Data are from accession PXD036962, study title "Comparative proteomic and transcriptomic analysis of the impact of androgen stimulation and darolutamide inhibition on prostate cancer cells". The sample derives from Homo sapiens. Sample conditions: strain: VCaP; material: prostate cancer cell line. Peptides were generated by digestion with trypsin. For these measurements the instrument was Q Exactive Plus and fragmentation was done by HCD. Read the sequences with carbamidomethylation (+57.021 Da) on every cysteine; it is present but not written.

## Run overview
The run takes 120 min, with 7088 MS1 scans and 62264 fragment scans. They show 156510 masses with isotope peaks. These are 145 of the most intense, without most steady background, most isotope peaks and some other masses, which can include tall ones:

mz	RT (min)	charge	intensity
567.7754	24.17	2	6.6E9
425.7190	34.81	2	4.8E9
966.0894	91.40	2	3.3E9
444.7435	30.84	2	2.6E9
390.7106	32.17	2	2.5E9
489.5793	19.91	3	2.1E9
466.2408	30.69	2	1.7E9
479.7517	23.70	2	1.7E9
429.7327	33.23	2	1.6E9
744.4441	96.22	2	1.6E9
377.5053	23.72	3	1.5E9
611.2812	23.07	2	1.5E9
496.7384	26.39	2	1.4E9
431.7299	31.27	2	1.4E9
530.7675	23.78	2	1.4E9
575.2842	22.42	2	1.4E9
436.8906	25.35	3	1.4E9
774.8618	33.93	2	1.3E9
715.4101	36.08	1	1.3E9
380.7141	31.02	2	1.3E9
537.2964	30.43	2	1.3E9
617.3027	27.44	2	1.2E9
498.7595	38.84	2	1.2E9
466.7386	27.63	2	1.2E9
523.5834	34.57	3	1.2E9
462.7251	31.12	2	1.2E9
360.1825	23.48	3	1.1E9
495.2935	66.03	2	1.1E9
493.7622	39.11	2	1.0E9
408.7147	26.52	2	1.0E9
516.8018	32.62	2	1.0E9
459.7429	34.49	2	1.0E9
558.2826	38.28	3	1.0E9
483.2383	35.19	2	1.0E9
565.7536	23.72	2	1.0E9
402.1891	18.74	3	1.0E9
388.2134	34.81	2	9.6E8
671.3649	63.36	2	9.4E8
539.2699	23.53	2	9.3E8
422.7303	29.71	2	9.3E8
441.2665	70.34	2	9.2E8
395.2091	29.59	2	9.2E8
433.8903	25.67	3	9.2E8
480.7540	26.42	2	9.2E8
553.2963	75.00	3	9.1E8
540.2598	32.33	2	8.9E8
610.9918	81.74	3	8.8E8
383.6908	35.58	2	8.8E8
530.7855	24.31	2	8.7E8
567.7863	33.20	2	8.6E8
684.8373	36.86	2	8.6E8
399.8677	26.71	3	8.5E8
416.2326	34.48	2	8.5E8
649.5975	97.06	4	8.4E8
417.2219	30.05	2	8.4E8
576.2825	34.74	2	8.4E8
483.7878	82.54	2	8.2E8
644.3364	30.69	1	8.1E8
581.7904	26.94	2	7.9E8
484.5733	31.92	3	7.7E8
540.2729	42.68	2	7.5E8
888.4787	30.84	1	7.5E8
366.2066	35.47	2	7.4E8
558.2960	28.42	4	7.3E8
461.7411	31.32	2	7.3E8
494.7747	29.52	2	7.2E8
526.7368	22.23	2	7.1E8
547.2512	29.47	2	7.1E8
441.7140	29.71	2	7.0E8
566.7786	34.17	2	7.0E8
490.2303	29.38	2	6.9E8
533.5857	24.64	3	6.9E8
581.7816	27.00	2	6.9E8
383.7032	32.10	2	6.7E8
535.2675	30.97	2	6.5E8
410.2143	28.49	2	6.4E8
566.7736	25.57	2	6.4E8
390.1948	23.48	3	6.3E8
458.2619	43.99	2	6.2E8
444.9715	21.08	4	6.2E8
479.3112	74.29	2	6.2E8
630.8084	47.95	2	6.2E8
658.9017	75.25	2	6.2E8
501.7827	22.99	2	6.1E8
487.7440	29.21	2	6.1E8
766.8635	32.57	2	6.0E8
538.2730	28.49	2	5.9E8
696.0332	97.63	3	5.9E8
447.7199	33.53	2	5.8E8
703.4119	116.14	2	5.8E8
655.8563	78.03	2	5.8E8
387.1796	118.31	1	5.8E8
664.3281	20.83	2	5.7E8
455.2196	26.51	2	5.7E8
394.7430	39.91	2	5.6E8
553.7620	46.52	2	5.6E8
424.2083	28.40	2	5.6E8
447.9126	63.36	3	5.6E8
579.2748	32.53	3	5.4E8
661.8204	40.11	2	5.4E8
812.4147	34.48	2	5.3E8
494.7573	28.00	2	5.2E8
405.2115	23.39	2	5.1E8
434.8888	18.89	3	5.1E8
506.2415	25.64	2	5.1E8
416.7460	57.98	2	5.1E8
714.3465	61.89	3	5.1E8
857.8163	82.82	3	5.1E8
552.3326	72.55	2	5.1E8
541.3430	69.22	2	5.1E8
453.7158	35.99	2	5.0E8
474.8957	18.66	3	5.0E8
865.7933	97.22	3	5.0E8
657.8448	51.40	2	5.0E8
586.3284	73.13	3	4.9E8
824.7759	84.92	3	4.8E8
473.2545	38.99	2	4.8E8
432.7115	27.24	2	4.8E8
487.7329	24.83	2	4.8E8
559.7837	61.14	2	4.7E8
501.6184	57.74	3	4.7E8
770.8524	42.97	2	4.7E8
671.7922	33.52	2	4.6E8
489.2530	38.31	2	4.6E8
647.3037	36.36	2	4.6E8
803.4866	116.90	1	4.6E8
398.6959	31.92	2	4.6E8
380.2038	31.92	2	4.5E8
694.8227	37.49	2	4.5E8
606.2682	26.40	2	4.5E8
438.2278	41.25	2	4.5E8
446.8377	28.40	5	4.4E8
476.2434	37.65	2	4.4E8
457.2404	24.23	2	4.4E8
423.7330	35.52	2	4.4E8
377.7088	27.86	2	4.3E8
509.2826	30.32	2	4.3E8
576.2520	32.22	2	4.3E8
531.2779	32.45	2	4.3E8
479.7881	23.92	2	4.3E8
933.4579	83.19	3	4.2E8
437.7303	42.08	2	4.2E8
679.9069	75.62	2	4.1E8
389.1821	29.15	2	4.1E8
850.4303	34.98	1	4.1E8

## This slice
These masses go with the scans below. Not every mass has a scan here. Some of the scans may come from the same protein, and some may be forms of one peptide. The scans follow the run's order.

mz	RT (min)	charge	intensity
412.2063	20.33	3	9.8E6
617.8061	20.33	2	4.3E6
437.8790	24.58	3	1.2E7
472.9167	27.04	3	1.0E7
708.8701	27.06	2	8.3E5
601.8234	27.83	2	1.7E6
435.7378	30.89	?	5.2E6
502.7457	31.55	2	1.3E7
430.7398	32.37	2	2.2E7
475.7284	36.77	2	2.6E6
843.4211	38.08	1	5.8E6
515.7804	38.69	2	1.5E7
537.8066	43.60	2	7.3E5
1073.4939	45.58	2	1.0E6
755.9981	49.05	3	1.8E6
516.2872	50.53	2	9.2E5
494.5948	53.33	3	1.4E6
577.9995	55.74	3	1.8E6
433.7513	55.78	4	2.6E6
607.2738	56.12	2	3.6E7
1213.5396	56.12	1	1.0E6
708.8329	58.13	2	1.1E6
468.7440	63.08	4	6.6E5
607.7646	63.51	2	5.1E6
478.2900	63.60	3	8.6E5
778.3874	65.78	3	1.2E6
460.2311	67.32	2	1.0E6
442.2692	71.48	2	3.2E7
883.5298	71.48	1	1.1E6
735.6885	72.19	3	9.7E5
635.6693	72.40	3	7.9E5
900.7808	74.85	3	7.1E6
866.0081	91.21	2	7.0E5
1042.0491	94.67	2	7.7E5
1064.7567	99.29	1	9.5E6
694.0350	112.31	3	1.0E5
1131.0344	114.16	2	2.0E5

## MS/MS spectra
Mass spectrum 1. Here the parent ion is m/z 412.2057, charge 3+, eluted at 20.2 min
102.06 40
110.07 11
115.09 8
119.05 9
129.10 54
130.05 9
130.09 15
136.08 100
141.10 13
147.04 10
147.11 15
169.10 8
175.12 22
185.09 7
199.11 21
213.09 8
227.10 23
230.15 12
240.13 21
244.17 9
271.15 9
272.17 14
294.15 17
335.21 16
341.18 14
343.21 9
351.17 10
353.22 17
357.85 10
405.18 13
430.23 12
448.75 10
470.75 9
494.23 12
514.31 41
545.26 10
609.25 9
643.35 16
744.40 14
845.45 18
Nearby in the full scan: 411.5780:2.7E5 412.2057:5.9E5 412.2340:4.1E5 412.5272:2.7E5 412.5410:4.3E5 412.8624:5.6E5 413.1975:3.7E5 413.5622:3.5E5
Putative peptide: YPETTEGGRPK (99%)
Source protein: DNA-directed RNA polymerase II subunit RPB1 (POLR2A, P24928)
Peak assignments: 102.06 -> Imm-E; 129.10 -> y1-H2O; 130.09 -> y1-NH3; 136.08 -> Imm-Y; 147.11 -> y1; 244.17 -> y2; 271.15 -> internal GGR; 357.85 -> y10 3+; 514.31 -> y5; 643.35 -> y6; 744.40 -> y7; 845.45 -> y8

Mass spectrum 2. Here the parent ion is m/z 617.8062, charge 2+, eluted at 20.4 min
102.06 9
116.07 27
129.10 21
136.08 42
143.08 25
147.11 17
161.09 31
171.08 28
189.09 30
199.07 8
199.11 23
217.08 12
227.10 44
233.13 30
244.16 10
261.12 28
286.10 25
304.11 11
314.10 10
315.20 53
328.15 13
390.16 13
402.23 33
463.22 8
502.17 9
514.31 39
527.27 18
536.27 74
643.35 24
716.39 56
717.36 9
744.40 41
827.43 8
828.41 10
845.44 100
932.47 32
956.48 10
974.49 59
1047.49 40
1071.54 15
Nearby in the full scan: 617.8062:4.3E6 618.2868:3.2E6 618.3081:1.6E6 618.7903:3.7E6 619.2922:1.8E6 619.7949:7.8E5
Same neutral mass as scan 1, at another charge and at about the same time. The peaks in common include scan 1's y1, y2, y5, y6, y7 and y8.
Putative peptide: YPETTEGGRPK (99%)
Source protein: DNA-directed RNA polymerase II subunit RPB1 (POLR2A, P24928)
Peak assignments: 102.06 -> Imm-E; 129.10 -> y1-H2O; 136.08 -> Imm-Y; 147.11 -> y1; 199.11 -> internal PE-CO; 227.10 -> internal PE; 233.13 -> a2; 244.16 -> y2; 261.12 -> b2; 328.15 -> internal PET; 390.16 -> b3; 514.31 -> y5; 527.27 -> y10-H2O 2+; 536.27 -> y10 2+; 643.35 -> y6; 744.40 -> y7; 828.41 -> y8-NH3; 845.44 -> y8; 956.48 -> y9-H2O; 974.49 -> y9; 1071.54 -> y10
Apparently also in the isolation window: STDSEVSQSPAK [z=2] - 189.09 -> b2; 304.11 -> b3; 315.20 -> y3; 402.23 -> y4; 716.39 -> y7; 932.47 -> y9; 1047.49 -> y10

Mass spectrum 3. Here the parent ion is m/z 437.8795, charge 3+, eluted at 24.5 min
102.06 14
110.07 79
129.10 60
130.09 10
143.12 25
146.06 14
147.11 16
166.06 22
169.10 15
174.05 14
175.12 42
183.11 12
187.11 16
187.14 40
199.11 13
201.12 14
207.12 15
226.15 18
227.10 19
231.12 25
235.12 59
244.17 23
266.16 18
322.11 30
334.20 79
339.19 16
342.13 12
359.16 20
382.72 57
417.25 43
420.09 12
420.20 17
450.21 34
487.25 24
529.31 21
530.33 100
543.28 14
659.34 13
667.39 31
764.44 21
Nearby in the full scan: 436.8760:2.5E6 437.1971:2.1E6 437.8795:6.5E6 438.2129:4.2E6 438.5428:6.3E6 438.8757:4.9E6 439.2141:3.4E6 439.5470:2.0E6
Putative peptide: not identified

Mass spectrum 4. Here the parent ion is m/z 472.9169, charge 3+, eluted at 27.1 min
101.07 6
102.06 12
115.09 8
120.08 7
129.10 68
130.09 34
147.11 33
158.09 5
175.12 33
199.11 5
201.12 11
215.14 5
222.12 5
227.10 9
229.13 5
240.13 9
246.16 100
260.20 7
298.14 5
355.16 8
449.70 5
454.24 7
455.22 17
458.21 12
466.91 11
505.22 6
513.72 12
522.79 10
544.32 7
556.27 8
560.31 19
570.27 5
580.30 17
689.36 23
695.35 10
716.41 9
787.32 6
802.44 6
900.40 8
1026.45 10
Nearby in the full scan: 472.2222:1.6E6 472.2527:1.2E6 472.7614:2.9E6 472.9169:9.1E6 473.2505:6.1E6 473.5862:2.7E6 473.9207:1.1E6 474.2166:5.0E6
Putative peptide: EKDEREEQLIK (90%)
Source protein: CAP-Gly domain-containing linker protein 1 (CLIP1, P30622)
Peak assignments: 101.07 -> Imm-Q; 102.06 -> a1; 129.10 -> y1-H2O; 130.09 -> y1-NH3; 147.11 -> y1; 240.13 -> b2-H2O; 260.20 -> y2; 355.16 -> b3-H2O; 449.70 -> b7-H2O 2+; 466.91 -> parent-H2O 3+; 513.72 -> b8-H2O 2+; 522.79 -> y8 2+; 570.27 -> b9-H2O 2+; 580.30 -> y9 2+; 1026.45 -> b8-H2O

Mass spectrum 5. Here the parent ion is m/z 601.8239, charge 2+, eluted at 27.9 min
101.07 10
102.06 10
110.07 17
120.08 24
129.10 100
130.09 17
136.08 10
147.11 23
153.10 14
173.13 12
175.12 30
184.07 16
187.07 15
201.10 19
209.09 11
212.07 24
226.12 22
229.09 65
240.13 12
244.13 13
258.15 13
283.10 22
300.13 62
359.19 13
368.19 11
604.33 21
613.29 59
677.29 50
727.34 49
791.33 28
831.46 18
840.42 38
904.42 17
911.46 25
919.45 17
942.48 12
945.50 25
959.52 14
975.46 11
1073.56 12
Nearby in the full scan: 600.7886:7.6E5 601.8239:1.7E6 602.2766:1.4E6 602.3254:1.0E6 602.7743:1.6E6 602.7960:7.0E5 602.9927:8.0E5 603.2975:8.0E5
Putative peptide: DKQNISQLEK (90%)
Source protein: Macoilin (MACO1, Q8N5G2)
Peak assignments: 101.07 -> Imm-Q; 102.06 -> Imm-E; 129.10 -> y1-H2O; 130.09 -> y1-NH3; 147.11 -> y1; 226.12 -> b2-H2O; 244.13 -> b2; 258.15 -> y2-H2O; 604.33 -> y5; 831.46 -> y7; 942.48 -> y8-NH3; 959.52 -> y8
Apparently also in the isolation window: NNALNPEEM(ox)R [z=2] - 175.12 -> y1; 229.09 -> b2; 300.13 -> b3; 677.29 -> y5; 791.33 -> y6; 904.42 -> y7; 975.46 -> y8

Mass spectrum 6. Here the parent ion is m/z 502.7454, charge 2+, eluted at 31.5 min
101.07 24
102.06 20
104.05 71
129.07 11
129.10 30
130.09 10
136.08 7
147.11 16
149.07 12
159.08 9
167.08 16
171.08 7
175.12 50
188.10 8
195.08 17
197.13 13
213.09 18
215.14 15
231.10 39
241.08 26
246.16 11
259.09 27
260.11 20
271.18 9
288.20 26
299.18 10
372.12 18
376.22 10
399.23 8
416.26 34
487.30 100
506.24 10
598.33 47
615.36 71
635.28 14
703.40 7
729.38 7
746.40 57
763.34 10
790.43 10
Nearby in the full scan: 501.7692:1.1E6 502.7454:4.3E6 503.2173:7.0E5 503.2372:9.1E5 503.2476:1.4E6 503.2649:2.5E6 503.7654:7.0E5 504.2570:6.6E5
Putative peptide: EEMQAQLR (99%)
Source protein: SUN domain-containing protein 2 (SUN2, Q9UH99)
Peak assignments: 101.07 -> Imm-Q; 102.06 -> a1; 104.05 -> Imm-M; 175.12 -> y1; 231.10 -> a2; 241.08 -> b2-H2O; 259.09 -> b2; 260.11 -> internal MQ; 271.18 -> y2-NH3; 288.20 -> y2; 372.12 -> b3-H2O; 399.23 -> y3-NH3; 416.26 -> y3; 487.30 -> y4; 598.33 -> y5-NH3; 615.36 -> y5; 729.38 -> y6-NH3; 746.40 -> y6

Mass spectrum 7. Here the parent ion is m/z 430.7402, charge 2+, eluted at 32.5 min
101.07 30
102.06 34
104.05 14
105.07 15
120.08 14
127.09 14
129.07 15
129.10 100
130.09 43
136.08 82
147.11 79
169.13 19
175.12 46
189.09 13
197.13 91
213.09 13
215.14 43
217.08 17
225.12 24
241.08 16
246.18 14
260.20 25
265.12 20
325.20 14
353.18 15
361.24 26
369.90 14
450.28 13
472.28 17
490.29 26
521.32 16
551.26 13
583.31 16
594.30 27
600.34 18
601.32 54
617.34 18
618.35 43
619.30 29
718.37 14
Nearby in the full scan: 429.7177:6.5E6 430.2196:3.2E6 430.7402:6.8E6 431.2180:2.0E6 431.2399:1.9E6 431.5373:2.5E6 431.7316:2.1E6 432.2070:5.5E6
Putative peptide: ELQETLK (99%)
Source protein: FAST kinase domain-containing protein 4 (TBRG4, Q969Z0)
Peak assignments: 101.07 -> Imm-Q; 102.06 -> a1; 129.10 -> y1-H2O; 130.09 -> y1-NH3; 147.11 -> y1; 215.14 -> a2; 225.12 -> b2-H2O; 260.20 -> y2; 353.18 -> b3-H2O; 361.24 -> y3; 472.28 -> y4-H2O; 490.29 -> y4; 600.34 -> y5-H2O; 601.32 -> y5-NH3; 618.35 -> y5

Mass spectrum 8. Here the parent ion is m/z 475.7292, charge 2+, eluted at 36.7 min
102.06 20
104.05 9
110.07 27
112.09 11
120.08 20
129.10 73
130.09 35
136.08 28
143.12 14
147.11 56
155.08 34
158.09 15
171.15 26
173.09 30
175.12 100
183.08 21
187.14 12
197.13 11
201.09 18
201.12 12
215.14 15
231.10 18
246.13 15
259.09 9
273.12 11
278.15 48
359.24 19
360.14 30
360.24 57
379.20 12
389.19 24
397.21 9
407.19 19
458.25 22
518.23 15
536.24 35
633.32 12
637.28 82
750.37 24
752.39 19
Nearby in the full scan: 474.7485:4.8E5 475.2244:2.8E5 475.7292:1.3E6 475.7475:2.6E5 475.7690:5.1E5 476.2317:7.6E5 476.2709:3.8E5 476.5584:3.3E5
Putative peptide: EALTEEMK (99%)
Source protein: Protein phosphatase 1 regulatory subunit 21 (PPP1R21, Q6ZMI0)
Peak assignments: 102.06 -> a1; 104.05 -> Imm-M; 129.10 -> y1-H2O; 130.09 -> y1-NH3; 147.11 -> y1; 173.09 -> a2; 183.08 -> b2-H2O; 187.14 -> internal LT-CO; 197.13 -> internal LT-H2O; 201.09 -> b2; 215.14 -> internal LT; 231.10 -> internal TE; 259.09 -> internal EE; 278.15 -> y2; 360.14 -> internal TEE; 389.19 -> y3-H2O; 397.21 -> b4-H2O; 407.19 -> y3; 518.23 -> y4-H2O; 536.24 -> y4; 637.28 -> y5; 750.37 -> y6

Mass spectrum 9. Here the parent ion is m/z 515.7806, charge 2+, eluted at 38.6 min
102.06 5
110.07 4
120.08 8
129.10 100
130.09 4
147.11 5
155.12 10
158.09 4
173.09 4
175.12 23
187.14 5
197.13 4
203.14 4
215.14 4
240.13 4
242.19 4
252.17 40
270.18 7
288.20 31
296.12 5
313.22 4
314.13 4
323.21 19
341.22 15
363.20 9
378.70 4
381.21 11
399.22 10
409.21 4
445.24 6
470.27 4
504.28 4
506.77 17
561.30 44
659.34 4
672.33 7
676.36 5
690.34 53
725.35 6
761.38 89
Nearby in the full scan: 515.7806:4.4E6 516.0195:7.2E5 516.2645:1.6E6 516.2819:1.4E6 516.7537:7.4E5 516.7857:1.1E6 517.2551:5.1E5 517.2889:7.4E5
Putative peptide: (fo)-LKAEGSEIR (90%)
Source protein: Protein disulfide-isomerase (P4HB, P07237)
Peak assignments: 102.06 -> Imm-E; 158.09 -> y1-NH3; 175.12 -> y1; 242.19 -> a2; 252.17 -> b2-H2O; 270.18 -> b2; 288.20 -> y2; 313.22 -> a3; 323.21 -> b3-H2O; 341.22 -> b3; 445.24 -> y8 2+; 504.28 -> y4; 506.77 -> parent-H2O 2+; 561.30 -> y5; 672.33 -> y6-H2O; 690.34 -> y6; 761.38 -> y7

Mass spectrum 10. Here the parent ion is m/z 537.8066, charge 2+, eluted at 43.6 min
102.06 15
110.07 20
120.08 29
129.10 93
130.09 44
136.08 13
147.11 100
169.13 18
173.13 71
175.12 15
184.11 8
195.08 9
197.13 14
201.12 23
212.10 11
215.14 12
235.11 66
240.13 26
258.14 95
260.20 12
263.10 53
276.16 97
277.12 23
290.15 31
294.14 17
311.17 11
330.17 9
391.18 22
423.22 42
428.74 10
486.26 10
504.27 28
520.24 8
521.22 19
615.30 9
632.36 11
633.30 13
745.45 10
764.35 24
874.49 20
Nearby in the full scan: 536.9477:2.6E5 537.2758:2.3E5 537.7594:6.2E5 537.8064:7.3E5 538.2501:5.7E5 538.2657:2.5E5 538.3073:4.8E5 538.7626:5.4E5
Putative peptide: SIEIKDELK (99%)
Source protein: UPF0461 protein C5orf24 (C5orf24, Q7Z6I8)
Peak assignments: 102.06 -> Imm-E; 129.10 -> y1-H2O; 130.09 -> y1-NH3; 147.11 -> y1; 173.13 -> a2; 201.12 -> b2; 260.20 -> y2; 330.17 -> b3; 428.74 -> y7-H2O 2+; 486.26 -> y4-H2O; 504.27 -> y4; 632.36 -> y5; 745.45 -> y6; 874.49 -> y7

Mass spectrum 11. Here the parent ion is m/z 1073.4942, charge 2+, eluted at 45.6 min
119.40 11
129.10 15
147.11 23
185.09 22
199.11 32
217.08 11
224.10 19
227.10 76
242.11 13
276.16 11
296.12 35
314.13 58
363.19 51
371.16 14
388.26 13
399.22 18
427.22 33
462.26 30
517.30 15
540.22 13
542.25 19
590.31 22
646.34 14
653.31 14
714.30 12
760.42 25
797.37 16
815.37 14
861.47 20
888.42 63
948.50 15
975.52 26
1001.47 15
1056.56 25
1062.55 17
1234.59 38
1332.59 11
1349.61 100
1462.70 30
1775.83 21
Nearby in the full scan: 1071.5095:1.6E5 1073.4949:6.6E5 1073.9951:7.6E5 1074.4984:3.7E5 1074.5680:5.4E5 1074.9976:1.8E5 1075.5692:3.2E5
Putative peptide: GSPEPSEIN(deam)GDNSTGLQVSEK (99%)
Source protein: Protein prune homolog 2 (PRUNE2, Q8WUY3)
Peak assignments: 129.10 -> y1-H2O; 147.11 -> y1; 185.09 -> internal SP; 199.11 -> internal PE-CO; 217.08 -> internal SE; 224.10 -> b3-H2O; 227.10 -> internal PE; 242.11 -> b3; 276.16 -> y2; 296.12 -> internal SPE-H2O; 314.13 -> internal SPE; 363.19 -> y3; 371.16 -> b4; 427.22 -> internal PSEI; 462.26 -> y4; 542.25 -> internal PSEIN(deam); 590.31 -> y5; 653.31 -> internal PEPSEI; 760.42 -> y7; 797.37 -> b8; 861.47 -> y8; 888.42 -> y17 2+; 948.50 -> y9; 1001.47 -> y19 2+; 1062.55 -> y10; 1234.59 -> y12; 1332.59 -> y13-NH3; 1349.61 -> y13; 1462.70 -> y14; 1775.83 -> y17

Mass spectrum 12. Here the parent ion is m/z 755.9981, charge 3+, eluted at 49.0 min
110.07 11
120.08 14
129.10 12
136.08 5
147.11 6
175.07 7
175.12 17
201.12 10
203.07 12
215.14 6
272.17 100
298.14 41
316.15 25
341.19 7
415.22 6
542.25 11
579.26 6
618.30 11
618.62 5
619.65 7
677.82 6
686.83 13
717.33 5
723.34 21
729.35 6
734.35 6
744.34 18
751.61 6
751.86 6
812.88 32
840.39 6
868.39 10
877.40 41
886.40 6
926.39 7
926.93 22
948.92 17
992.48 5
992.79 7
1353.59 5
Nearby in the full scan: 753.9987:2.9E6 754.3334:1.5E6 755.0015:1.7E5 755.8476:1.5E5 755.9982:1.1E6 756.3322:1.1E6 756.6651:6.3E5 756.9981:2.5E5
Putative peptide: DSLVEHDEEFVQRQDS(ph)PR (98%)
Source protein: Protein prune homolog 2 (PRUNE2, Q8WUY3)
Peak assignments: 110.07 -> Imm-H; 120.08 -> Imm-F; 175.07 -> a2; 175.12 -> y1; 201.12 -> internal SL; 203.07 -> b2; 272.17 -> y2; 298.14 -> b3-H2O; 316.15 -> b3; 341.19 -> y3-H3PO4; 415.22 -> b4; 686.83 -> y11-H3PO4 2+; 723.34 -> parent-H3PO4 3+; 744.34 -> y12-H3PO4 2+; 812.88 -> y13-H3PO4 2+; 877.40 -> y14-H3PO4 2+; 926.39 -> y14 2+; 926.93 -> y15-H3PO4 2+; 948.92 -> b16-H3PO4 2+

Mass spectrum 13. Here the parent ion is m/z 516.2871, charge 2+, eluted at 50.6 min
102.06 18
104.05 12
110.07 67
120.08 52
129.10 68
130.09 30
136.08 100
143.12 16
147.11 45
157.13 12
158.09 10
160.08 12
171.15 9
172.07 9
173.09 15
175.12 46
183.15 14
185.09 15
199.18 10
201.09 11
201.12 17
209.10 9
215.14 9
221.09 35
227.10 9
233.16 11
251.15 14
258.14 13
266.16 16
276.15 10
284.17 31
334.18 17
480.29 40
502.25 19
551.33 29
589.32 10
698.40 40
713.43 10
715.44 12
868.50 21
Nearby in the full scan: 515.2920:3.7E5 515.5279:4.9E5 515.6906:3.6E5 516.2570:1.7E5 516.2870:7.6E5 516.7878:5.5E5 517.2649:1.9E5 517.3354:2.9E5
Putative peptide: YGLFAPVHK (99%)
Source protein: CAP-Gly domain-containing linker protein 1 (CLIP1, P30622)
Peak assignments: 110.07 -> Imm-H; 120.08 -> Imm-F; 129.10 -> y1-H2O; 130.09 -> y1-NH3; 136.08 -> Imm-Y; 147.11 -> y1; 221.09 -> b2; 266.16 -> y2-H2O; 284.17 -> y2; 480.29 -> y4; 551.33 -> y5; 698.40 -> y6; 868.50 -> y8

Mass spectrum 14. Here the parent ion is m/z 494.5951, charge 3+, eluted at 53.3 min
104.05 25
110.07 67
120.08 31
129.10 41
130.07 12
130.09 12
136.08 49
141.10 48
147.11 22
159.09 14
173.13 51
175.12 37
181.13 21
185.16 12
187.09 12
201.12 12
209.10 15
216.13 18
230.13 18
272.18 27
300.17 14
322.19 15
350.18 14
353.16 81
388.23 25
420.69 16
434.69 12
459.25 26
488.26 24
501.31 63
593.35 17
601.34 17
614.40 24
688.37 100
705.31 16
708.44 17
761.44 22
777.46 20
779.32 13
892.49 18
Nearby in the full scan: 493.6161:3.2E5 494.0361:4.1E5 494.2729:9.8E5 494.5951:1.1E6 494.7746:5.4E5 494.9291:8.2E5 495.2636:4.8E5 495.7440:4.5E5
Putative peptide: HALHMDYILVNR (99%)
Source protein: Protein prune homolog 2 (PRUNE2, Q8WUY3)
Peak assignments: 104.05 -> Imm-M; 110.07 -> Imm-H; 136.08 -> Imm-Y; 175.12 -> y1; 209.10 -> b2; 230.13 -> b4 2+; 322.19 -> b3; 353.16 -> b6 2+; 388.23 -> y3; 434.69 -> b7 2+; 459.25 -> b4; 501.31 -> y4; 614.40 -> y5; 705.31 -> b6; 777.46 -> y6; 892.49 -> y7

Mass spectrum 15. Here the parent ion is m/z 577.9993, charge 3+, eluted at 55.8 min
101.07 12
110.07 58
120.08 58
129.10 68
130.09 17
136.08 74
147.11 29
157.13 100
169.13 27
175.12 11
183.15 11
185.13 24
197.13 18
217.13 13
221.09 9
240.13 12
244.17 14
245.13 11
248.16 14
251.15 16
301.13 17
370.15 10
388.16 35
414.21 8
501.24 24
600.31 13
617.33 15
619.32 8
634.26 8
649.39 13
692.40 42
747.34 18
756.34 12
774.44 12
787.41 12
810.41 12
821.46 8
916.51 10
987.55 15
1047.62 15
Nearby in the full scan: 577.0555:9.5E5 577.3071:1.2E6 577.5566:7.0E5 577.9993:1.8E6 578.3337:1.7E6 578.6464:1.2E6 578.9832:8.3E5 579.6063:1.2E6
Putative peptide: AISYHLVQKPFSLTK (90%)
Source protein: FAST kinase domain-containing protein 4 (TBRG4, Q969Z0)
Peak assignments: 101.07 -> Imm-Q; 110.07 -> Imm-H; 120.08 -> Imm-F; 129.10 -> y1-H2O; 130.09 -> y1-NH3; 136.08 -> Imm-Y; 147.11 -> y1; 157.13 -> a2; 185.13 -> b2; 217.13 -> internal PF-CO; 244.17 -> a3; 245.13 -> internal PF; 248.16 -> y2; 251.15 -> internal HL; 301.13 -> internal YH; 370.15 -> internal SYH-H2O; 388.16 -> internal SYH; 414.21 -> internal YHL; 501.24 -> internal ISYH; 649.39 -> y11 2+; 692.40 -> y6; 774.44 -> y13 2+; 1047.62 -> y9

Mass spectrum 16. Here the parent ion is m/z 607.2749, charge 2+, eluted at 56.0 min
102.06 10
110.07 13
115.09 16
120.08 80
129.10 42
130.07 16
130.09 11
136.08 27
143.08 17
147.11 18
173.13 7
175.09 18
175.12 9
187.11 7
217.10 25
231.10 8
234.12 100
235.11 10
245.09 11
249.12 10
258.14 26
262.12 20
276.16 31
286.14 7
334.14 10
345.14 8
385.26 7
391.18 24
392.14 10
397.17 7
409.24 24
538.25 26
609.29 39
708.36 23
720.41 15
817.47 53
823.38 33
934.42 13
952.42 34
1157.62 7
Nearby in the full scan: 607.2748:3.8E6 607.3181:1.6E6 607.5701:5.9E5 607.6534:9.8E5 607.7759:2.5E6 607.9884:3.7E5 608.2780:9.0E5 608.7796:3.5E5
Putative peptide: NFEDVAFDEK (99%)
Source protein: Protein disulfide-isomerase (P4HB, P07237)
Peak assignments: 102.06 -> Imm-E; 120.08 -> Imm-F; 129.10 -> y1-H2O; 130.09 -> y1-NH3; 147.11 -> y1; 234.12 -> a2; 245.09 -> b2-NH3; 258.14 -> y2-H2O; 262.12 -> b2; 276.16 -> y2; 334.14 -> internal AFD; 391.18 -> y3; 392.14 -> internal FED; 538.25 -> y4; 609.29 -> y5; 708.36 -> y6; 823.38 -> y7; 934.42 -> y8-H2O; 952.42 -> y8
Apparently also in the isolation window: AASDIAMTELPPTHPIR [z=3] - 143.08 -> b2; 175.12 -> y1; 345.14 -> b4; 385.26 -> y3; 720.41 -> y6; 817.47 -> y7

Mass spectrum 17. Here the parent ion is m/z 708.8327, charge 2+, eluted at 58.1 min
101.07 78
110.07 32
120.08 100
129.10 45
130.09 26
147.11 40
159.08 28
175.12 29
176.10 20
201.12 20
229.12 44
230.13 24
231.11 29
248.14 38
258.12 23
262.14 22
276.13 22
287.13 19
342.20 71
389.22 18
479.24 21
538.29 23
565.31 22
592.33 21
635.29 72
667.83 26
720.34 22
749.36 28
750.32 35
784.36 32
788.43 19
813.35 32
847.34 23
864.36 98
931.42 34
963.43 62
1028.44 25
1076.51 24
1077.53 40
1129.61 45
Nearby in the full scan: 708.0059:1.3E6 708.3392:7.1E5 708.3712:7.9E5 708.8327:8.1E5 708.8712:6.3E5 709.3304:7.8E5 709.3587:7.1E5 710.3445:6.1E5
Putative peptide: QFLSQFEM(ox)QSR (90%)
Source protein: Cleavage and polyadenylation specificity factor subunit 6 (CPSF6, Q16630)
Peak assignments: 101.07 -> a1; 120.08 -> Imm-F; 175.12 -> y1; 248.14 -> a2; 258.12 -> b2-H2O; 276.13 -> b2; 389.22 -> b3; 749.36 -> y6-CH4SO; 813.35 -> y6; 1028.44 -> y8; 1077.53 -> y9-CH4SO

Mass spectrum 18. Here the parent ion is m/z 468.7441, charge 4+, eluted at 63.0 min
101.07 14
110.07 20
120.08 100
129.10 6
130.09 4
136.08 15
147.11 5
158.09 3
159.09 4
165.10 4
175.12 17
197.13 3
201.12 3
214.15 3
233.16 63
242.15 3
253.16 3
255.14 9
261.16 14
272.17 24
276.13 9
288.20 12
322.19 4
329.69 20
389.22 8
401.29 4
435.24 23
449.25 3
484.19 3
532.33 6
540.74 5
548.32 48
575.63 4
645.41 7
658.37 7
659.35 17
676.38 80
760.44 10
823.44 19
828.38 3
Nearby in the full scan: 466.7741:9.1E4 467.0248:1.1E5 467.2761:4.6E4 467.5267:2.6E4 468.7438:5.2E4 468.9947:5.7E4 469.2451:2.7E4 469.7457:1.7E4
Putative peptide: FLRPGDDSSHDLMLLR (99%)
Source protein: Prostate-specific antigen (KLK3, P07288)
Peak assignments: 110.07 -> Imm-H; 120.08 -> Imm-F; 158.09 -> y1-NH3; 175.12 -> y1; 233.16 -> a2; 261.16 -> b2; 288.20 -> y2; 401.29 -> y3; 449.25 -> y7 2+; 532.33 -> y4; 575.63 -> y15 3+; 645.41 -> y5; 760.44 -> y6

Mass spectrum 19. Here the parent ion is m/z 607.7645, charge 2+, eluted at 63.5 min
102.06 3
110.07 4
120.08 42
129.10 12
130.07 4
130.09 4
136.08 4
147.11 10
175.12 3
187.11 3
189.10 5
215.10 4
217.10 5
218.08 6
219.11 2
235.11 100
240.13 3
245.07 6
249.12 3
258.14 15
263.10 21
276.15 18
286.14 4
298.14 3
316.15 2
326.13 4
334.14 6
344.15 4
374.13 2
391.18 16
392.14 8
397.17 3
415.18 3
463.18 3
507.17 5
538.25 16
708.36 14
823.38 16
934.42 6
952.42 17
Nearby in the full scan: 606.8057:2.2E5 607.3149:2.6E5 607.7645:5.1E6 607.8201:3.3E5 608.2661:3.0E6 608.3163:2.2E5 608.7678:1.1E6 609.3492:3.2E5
Relative to scan 16, this peptide measures about 0.98 Da heavier. Recurring here: scan 16's y1, y2, y3, y4, y6, y7 and y8. Shifted by that mass: scan 16's b2 to 263.10.
Putative peptide: N(deam)FEDVAFDEK (98%)
Source protein: Protein disulfide-isomerase (P4HB, P07237)
Peak assignments: 102.06 -> Imm-E; 120.08 -> Imm-F; 129.10 -> y1-H2O; 130.09 -> y1-NH3; 147.11 -> y1; 187.11 -> internal DV-CO; 215.10 -> internal DV; 219.11 -> internal AF; 235.11 -> a2; 258.14 -> y2-H2O; 263.10 -> b2; 276.15 -> y2; 286.14 -> internal DVA; 326.13 -> internal EDV-H2O; 334.14 -> internal AFD; 344.15 -> internal EDV; 374.13 -> b3-H2O; 391.18 -> y3; 392.14 -> b3; 415.18 -> internal EDVA; 463.18 -> internal AFDE; 507.17 -> b4; 538.25 -> y4; 708.36 -> y6; 823.38 -> y7; 934.42 -> y8-H2O; 952.42 -> y8

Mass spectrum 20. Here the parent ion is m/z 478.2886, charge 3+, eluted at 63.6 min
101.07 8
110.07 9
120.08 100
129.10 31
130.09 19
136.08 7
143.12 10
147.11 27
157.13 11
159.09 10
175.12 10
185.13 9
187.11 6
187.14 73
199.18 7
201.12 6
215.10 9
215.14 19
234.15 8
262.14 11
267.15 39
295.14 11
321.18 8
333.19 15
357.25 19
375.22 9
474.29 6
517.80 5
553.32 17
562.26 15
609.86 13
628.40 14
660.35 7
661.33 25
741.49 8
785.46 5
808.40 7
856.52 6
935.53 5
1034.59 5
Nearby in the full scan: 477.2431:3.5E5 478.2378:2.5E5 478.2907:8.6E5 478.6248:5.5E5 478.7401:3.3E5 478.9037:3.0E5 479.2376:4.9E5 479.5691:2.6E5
Putative peptide: TILAVTRPFISSK (90%); or TLLAVTRPFISSK (10%)
Source protein: Protein prune homolog 2 (PRUNE2, Q8WUY3) (or a close relative)
Peak assignments (best match): 120.08 -> Imm-F; 129.10 -> y1-H2O; 130.09 -> y1-NH3; 147.11 -> y1; 157.13 -> internal LA-CO; 185.13 -> internal LA; 187.14 -> a2; 201.12 -> internal VT; 215.14 -> b2; 234.15 -> y2; 321.18 -> y3; 517.80 -> y9 2+; 553.32 -> y10 2+; 609.86 -> y11 2+; 935.53 -> y8

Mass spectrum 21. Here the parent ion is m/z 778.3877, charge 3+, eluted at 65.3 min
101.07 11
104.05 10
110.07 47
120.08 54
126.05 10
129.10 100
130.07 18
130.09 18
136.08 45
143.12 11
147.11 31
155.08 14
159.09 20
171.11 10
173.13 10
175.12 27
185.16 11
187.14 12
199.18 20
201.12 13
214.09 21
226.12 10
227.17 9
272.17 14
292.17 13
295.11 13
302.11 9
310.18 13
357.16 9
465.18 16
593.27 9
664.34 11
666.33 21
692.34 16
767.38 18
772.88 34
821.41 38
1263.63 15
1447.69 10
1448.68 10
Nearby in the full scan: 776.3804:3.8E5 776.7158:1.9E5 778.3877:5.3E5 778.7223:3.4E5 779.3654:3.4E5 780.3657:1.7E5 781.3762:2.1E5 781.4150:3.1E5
Putative peptide: KYWDVPPPGFEHITPMQYK (99%)
Source protein: Splicing factor U2AF 65 kDa subunit (U2AF2, P26368)
Peak assignments: 101.07 -> Imm-Q; 104.05 -> Imm-M; 110.07 -> Imm-H; 120.08 -> Imm-F; 129.10 -> y1-H2O; 130.09 -> y1-NH3; 136.08 -> Imm-Y; 147.11 -> y1; 155.08 -> internal PG; 159.09 -> Imm-W; 292.17 -> b2; 302.11 -> internal WD; 310.18 -> y2; 357.16 -> internal PMQ; 465.18 -> internal YWD; 593.27 -> b4; 664.34 -> a5; 666.33 -> y5; 692.34 -> b5; 767.38 -> y6; 772.88 -> y13 2+; 821.41 -> y14 2+; 1447.69 -> y12; 1448.68 -> y12 iso1

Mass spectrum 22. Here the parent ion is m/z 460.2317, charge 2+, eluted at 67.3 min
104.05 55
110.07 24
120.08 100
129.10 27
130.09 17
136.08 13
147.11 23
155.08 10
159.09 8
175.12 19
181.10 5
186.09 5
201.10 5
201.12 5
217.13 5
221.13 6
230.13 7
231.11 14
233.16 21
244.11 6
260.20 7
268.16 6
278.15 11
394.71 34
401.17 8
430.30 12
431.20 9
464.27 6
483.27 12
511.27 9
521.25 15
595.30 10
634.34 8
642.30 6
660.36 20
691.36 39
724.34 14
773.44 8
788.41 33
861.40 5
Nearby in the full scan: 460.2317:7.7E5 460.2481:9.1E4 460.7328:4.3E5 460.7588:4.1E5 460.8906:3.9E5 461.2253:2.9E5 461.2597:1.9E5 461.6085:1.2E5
Putative peptide: MPGLGWMK (99%)
Source protein: Protein prune homolog 2 (PRUNE2, Q8WUY3)
Peak assignments: 104.05 -> Imm-M; 129.10 -> y1-H2O; 130.09 -> y1-NH3; 147.11 -> y1; 159.09 -> Imm-W; 201.10 -> a2; 268.16 -> internal PGL; 278.15 -> y2; 394.71 -> y7 2+; 511.27 -> internal PGLGW; 521.25 -> y4; 634.34 -> y5; 642.30 -> b6; 691.36 -> y6; 788.41 -> y7

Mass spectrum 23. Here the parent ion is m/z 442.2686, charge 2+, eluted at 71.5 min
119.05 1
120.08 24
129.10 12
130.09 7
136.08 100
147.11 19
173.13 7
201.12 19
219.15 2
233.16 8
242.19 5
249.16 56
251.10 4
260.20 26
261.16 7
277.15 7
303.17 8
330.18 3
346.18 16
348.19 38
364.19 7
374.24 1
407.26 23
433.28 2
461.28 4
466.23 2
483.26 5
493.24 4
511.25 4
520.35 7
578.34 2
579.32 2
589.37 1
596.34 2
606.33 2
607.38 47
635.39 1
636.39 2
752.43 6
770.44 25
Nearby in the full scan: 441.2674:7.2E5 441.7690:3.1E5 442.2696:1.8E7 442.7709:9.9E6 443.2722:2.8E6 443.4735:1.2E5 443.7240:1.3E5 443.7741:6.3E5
Putative peptide: LYSLFLK (95%)
Source protein: Succinate--CoA ligase [ADP-forming] subunit beta, mitochondrial (SUCLA2, Q9P2R7) (or a close relative)
Peak assignments: 120.08 -> Imm-F; 129.10 -> y1-H2O; 130.09 -> y1-NH3; 136.08 -> Imm-Y; 147.11 -> y1; 173.13 -> internal SL-CO; 201.12 -> internal SL; 233.16 -> internal LF-CO; 242.19 -> y2-H2O; 249.16 -> a2; 251.10 -> internal YS; 260.20 -> y2; 261.16 -> internal LF; 277.15 -> b2; 330.18 -> internal SLF-H2O; 346.18 -> b3-H2O; 348.19 -> internal SLF; 364.19 -> b3; 374.24 -> internal LFL; 407.26 -> y3; 461.28 -> internal SLFL; 511.25 -> internal YSLF; 520.35 -> y4; 589.37 -> y5-H2O; 606.33 -> b5-H2O; 607.38 -> y5; 752.43 -> y6-H2O; 770.44 -> y6

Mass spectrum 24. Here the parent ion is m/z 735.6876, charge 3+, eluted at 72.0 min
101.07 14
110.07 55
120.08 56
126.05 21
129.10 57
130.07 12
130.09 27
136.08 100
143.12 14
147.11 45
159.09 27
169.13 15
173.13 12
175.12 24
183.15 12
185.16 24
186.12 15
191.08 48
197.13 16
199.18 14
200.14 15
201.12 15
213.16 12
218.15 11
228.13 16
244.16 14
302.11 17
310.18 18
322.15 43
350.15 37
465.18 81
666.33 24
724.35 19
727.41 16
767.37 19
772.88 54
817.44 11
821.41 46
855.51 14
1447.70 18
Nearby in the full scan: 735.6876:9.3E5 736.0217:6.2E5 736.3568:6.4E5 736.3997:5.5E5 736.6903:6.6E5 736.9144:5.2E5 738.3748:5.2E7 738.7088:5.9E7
Against scan 21, this peptide measures about 128.10 Da lighter. Shared peaks include that scan's y1, y2, y5, y6, y12, y13 2+ and y14 2+. Shifted by that mass: scan 21's b4 to 465.18 (b3 here).
Putative peptide: YWDVPPPGFEHITPMQYK (99%)
Source protein: Splicing factor U2AF 65 kDa subunit (U2AF2, P26368)
Peak assignments: 101.07 -> Imm-Q; 110.07 -> Imm-H; 120.08 -> Imm-F; 129.10 -> y1-H2O; 130.09 -> y1-NH3; 136.08 -> Imm-Y; 147.11 -> y1; 159.09 -> Imm-W; 169.13 -> internal VP-CO; 197.13 -> internal VP; 302.11 -> internal WD; 310.18 -> y2; 322.15 -> a2; 350.15 -> b2; 465.18 -> b3; 666.33 -> y5; 724.35 -> y12 2+; 767.37 -> y6; 772.88 -> y13 2+; 821.41 -> y14 2+; 1447.70 -> y12

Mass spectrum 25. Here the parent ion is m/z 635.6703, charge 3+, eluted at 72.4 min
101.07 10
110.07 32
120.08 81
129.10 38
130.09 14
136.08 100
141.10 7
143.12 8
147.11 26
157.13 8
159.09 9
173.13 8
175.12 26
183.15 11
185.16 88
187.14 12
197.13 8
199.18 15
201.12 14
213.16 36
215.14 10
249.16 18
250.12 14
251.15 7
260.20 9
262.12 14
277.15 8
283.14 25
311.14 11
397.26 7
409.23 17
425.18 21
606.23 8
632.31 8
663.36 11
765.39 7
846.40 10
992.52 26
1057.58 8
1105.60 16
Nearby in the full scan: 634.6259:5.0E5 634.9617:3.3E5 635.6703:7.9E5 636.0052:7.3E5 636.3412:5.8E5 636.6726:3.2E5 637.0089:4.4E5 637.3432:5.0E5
Putative peptide: VIYFNYLSELHEHLK (99%)
Source protein: Rho GTPase-activating protein 8 (ARHGAP8, P85298)
Peak assignments: 110.07 -> Imm-H; 120.08 -> Imm-F; 129.10 -> y1-H2O; 130.09 -> y1-NH3; 136.08 -> Imm-Y; 147.11 -> y1; 173.13 -> internal LS-CO; 185.16 -> a2; 201.12 -> internal LS; 213.16 -> b2; 249.16 -> internal IY-CO; 251.15 -> internal LH; 260.20 -> y2; 262.12 -> internal FN; 277.15 -> internal IY; 283.14 -> internal YF-CO; 311.14 -> internal YF; 397.26 -> y3; 425.18 -> internal YFN; 765.39 -> y12 2+; 992.52 -> y8; 1105.60 -> y9

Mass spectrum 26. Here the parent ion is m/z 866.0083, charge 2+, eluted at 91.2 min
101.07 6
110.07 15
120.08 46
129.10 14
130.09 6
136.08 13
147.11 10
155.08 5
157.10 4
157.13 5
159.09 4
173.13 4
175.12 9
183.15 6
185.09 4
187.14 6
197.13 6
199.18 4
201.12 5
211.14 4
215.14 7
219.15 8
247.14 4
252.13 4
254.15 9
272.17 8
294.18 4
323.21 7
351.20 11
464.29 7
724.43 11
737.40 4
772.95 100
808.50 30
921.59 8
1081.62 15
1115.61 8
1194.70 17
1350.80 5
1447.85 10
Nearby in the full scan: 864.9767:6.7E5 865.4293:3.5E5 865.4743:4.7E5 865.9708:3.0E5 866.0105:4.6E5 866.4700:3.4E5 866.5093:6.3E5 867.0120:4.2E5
Putative peptide: VSPPGVLCLPVLNIPR (99%)
Source protein: Protein prune homolog 2 (PRUNE2, Q8WUY3)
Peak assignments: 129.10 -> internal GV-CO; 155.08 -> internal PG; 157.10 -> internal GV; 175.12 -> y1; 183.15 -> internal LP-CO; 185.09 -> internal SP; 197.13 -> internal PV; 211.14 -> internal LP; 252.13 -> internal PPG; 254.15 -> internal PGV; 272.17 -> y2; 351.20 -> internal PPGV; 464.29 -> internal PPGVL; 724.43 -> y13 2+; 772.95 -> y14 2+; 808.50 -> y7; 921.59 -> y8; 1081.62 -> y9; 1194.70 -> y10; 1350.80 -> y12; 1447.85 -> y13

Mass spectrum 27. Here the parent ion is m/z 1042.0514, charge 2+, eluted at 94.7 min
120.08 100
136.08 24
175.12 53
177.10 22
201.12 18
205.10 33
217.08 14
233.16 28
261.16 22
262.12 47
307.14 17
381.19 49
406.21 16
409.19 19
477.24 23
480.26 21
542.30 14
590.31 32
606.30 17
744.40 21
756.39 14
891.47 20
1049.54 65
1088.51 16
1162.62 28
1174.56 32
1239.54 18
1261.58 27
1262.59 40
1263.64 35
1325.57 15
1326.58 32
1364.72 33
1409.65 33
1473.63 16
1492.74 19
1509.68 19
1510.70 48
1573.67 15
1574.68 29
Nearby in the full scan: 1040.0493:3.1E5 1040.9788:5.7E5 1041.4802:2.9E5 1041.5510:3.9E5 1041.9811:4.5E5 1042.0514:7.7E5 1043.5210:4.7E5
Putative peptide: LFSEIQTTLGTFGLNGLDR with an M+1 precursor (99%)
Source protein: WASH complex subunit 5 (WASHC5, Q12768)
Peak assignments: 120.08 -> Imm-F; 175.12 -> y1; 233.16 -> a2; 261.16 -> b2; 477.24 -> b4; 590.31 -> b5; 744.40 -> y7; 891.47 -> y8; 1049.54 -> y10; 1162.62 -> y11; 1364.72 -> y13

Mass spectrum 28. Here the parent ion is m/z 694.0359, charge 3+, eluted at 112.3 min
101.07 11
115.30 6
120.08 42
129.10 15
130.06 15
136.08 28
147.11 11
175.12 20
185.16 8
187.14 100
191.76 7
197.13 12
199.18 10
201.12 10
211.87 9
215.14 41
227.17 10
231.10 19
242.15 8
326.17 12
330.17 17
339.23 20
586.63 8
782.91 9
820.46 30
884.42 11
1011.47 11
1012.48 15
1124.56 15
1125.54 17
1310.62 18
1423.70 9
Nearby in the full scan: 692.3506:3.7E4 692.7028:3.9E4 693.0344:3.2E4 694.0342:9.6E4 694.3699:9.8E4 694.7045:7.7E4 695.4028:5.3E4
Putative peptide: TIITEVLGELQFNFYHR (90%)
Source protein: Golgi pH regulator A (GPR89A, B7ZAQ6)
Peak assignments: 101.07 -> Imm-Q; 120.08 -> Imm-F; 136.08 -> Imm-Y; 175.12 -> y1; 187.14 -> a2; 197.13 -> b2-H2O; 199.18 -> internal II-CO; 215.14 -> b2; 227.17 -> internal II; 231.10 -> internal TE; 242.15 -> internal LQ; 330.17 -> internal TEV; 1011.47 -> y7; 1124.56 -> y8; 1310.62 -> y10; 1423.70 -> y11

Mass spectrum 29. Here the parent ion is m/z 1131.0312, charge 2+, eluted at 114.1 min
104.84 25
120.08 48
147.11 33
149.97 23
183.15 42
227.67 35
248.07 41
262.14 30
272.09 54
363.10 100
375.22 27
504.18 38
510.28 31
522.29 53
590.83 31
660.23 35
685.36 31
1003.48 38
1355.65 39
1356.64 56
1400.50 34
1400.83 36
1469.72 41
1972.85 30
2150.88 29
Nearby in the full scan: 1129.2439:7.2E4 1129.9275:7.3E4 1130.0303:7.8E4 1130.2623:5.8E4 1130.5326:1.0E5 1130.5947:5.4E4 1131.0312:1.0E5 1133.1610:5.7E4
Putative peptide: SCDLDSLISTFTYAYFLDK with an M+2 precursor (90%)
Source protein: Protein prune homolog 2 (PRUNE2, Q8WUY3)
Peak assignments: 120.08 -> Imm-F; 147.11 -> y1; 248.07 -> b2; 262.14 -> y2; 363.10 -> b3; 375.22 -> y3; 504.18 -> internal CDLD; 522.29 -> y4; 660.23 -> b6-H2O; 685.36 -> y5; 1003.48 -> y8-NH3; 1355.65 -> y11

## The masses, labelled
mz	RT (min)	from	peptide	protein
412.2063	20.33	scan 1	YPETTEGGRPK	POLR2A
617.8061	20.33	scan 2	YPETTEGGRPK	POLR2A
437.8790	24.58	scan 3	unknown	-
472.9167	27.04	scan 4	EKDEREEQLIK	CLIP1
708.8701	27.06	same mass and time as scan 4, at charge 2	EKDEREEQLIK	CLIP1
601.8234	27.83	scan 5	DKQNISQLEK	MACO1
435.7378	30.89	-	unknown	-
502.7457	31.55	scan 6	EEMQAQLR	SUN2
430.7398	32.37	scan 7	ELQETLK	TBRG4
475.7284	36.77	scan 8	EALTEEMK	PPP1R21
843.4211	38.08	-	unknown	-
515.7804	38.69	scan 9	(fo)-LKAEGSEIR	P4HB
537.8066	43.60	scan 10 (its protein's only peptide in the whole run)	SIEIKDELK	C5orf24 (rests on one peptide)
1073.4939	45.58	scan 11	GSPEPSEIN(deam)GDNSTGLQVSEK	PRUNE2
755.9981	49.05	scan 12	DSLVEHDEEFVQRQDS(ph)PR	PRUNE2
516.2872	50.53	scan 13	YGLFAPVHK	CLIP1
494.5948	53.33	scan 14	HALHMDYILVNR	PRUNE2
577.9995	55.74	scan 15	AISYHLVQKPFSLTK	TBRG4
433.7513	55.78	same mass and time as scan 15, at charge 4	AISYHLVQKPFSLTK	TBRG4
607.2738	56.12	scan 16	NFEDVAFDEK	P4HB
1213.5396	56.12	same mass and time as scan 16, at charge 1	NFEDVAFDEK	P4HB
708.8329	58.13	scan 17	QFLSQFEM(ox)QSR	CPSF6
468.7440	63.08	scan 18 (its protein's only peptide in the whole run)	FLRPGDDSSHDLMLLR	KLK3 (rests on one peptide)
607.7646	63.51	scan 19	N(deam)FEDVAFDEK	P4HB
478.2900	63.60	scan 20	TILAVTRPFISSK	PRUNE2 (or a close relative)
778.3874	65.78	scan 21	KYWDVPPPGFEHITPMQYK	U2AF2
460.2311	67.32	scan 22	MPGLGWMK	PRUNE2
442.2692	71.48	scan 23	LYSLFLK	SUCLA2 (or a close relative)
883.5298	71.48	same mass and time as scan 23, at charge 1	LYSLFLK	SUCLA2 (or a close relative)
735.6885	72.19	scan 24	YWDVPPPGFEHITPMQYK	U2AF2
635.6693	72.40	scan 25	VIYFNYLSELHEHLK	ARHGAP8
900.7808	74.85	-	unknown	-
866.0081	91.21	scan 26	VSPPGVLCLPVLNIPR	PRUNE2
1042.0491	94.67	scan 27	LFSEIQTTLGTFGLNGLDR with an M+1 precursor	WASHC5
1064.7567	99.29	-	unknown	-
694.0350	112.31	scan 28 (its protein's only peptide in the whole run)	TIITEVLGELQFNFYHR	GPR89A (rests on one peptide)
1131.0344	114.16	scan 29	SCDLDSLISTFTYAYFLDK with an M+2 precursor	PRUNE2

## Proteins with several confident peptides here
- Scans 4 and 13: 2 peptides of CAP-Gly domain-containing linker protein 1 (CLIP1, P30622). These scans cover residues 269-277 and 911-921 of its 1438 residues.
- Scans 7 and 15: 2 peptides of FAST kinase domain-containing protein 4 (TBRG4, Q969Z0). These scans cover residues 278-292 and 495-501 of its 631 residues.
- Scans 9, 16 and 19: 2 peptides of Protein disulfide-isomerase (P4HB, P07237). These scans cover residues 70-78 and 376-385 of its 508 residues.
- Scans 11, 12, 14, 20, 22, 26 and 29: 7 peptides of Protein prune homolog 2 (PRUNE2, Q8WUY3). These scans cover residues 29-63, 561-578, 2188-2208, 2544-2555, 2972-2979 and 3007-3019 of its 3088 residues. 1 of the peptides could also come from a close relative.
- Scans 21 and 24: 2 peptides of Splicing factor U2AF 65 kDa subunit (U2AF2, P26368). These scans cover residues 90-108 of its 475 residues.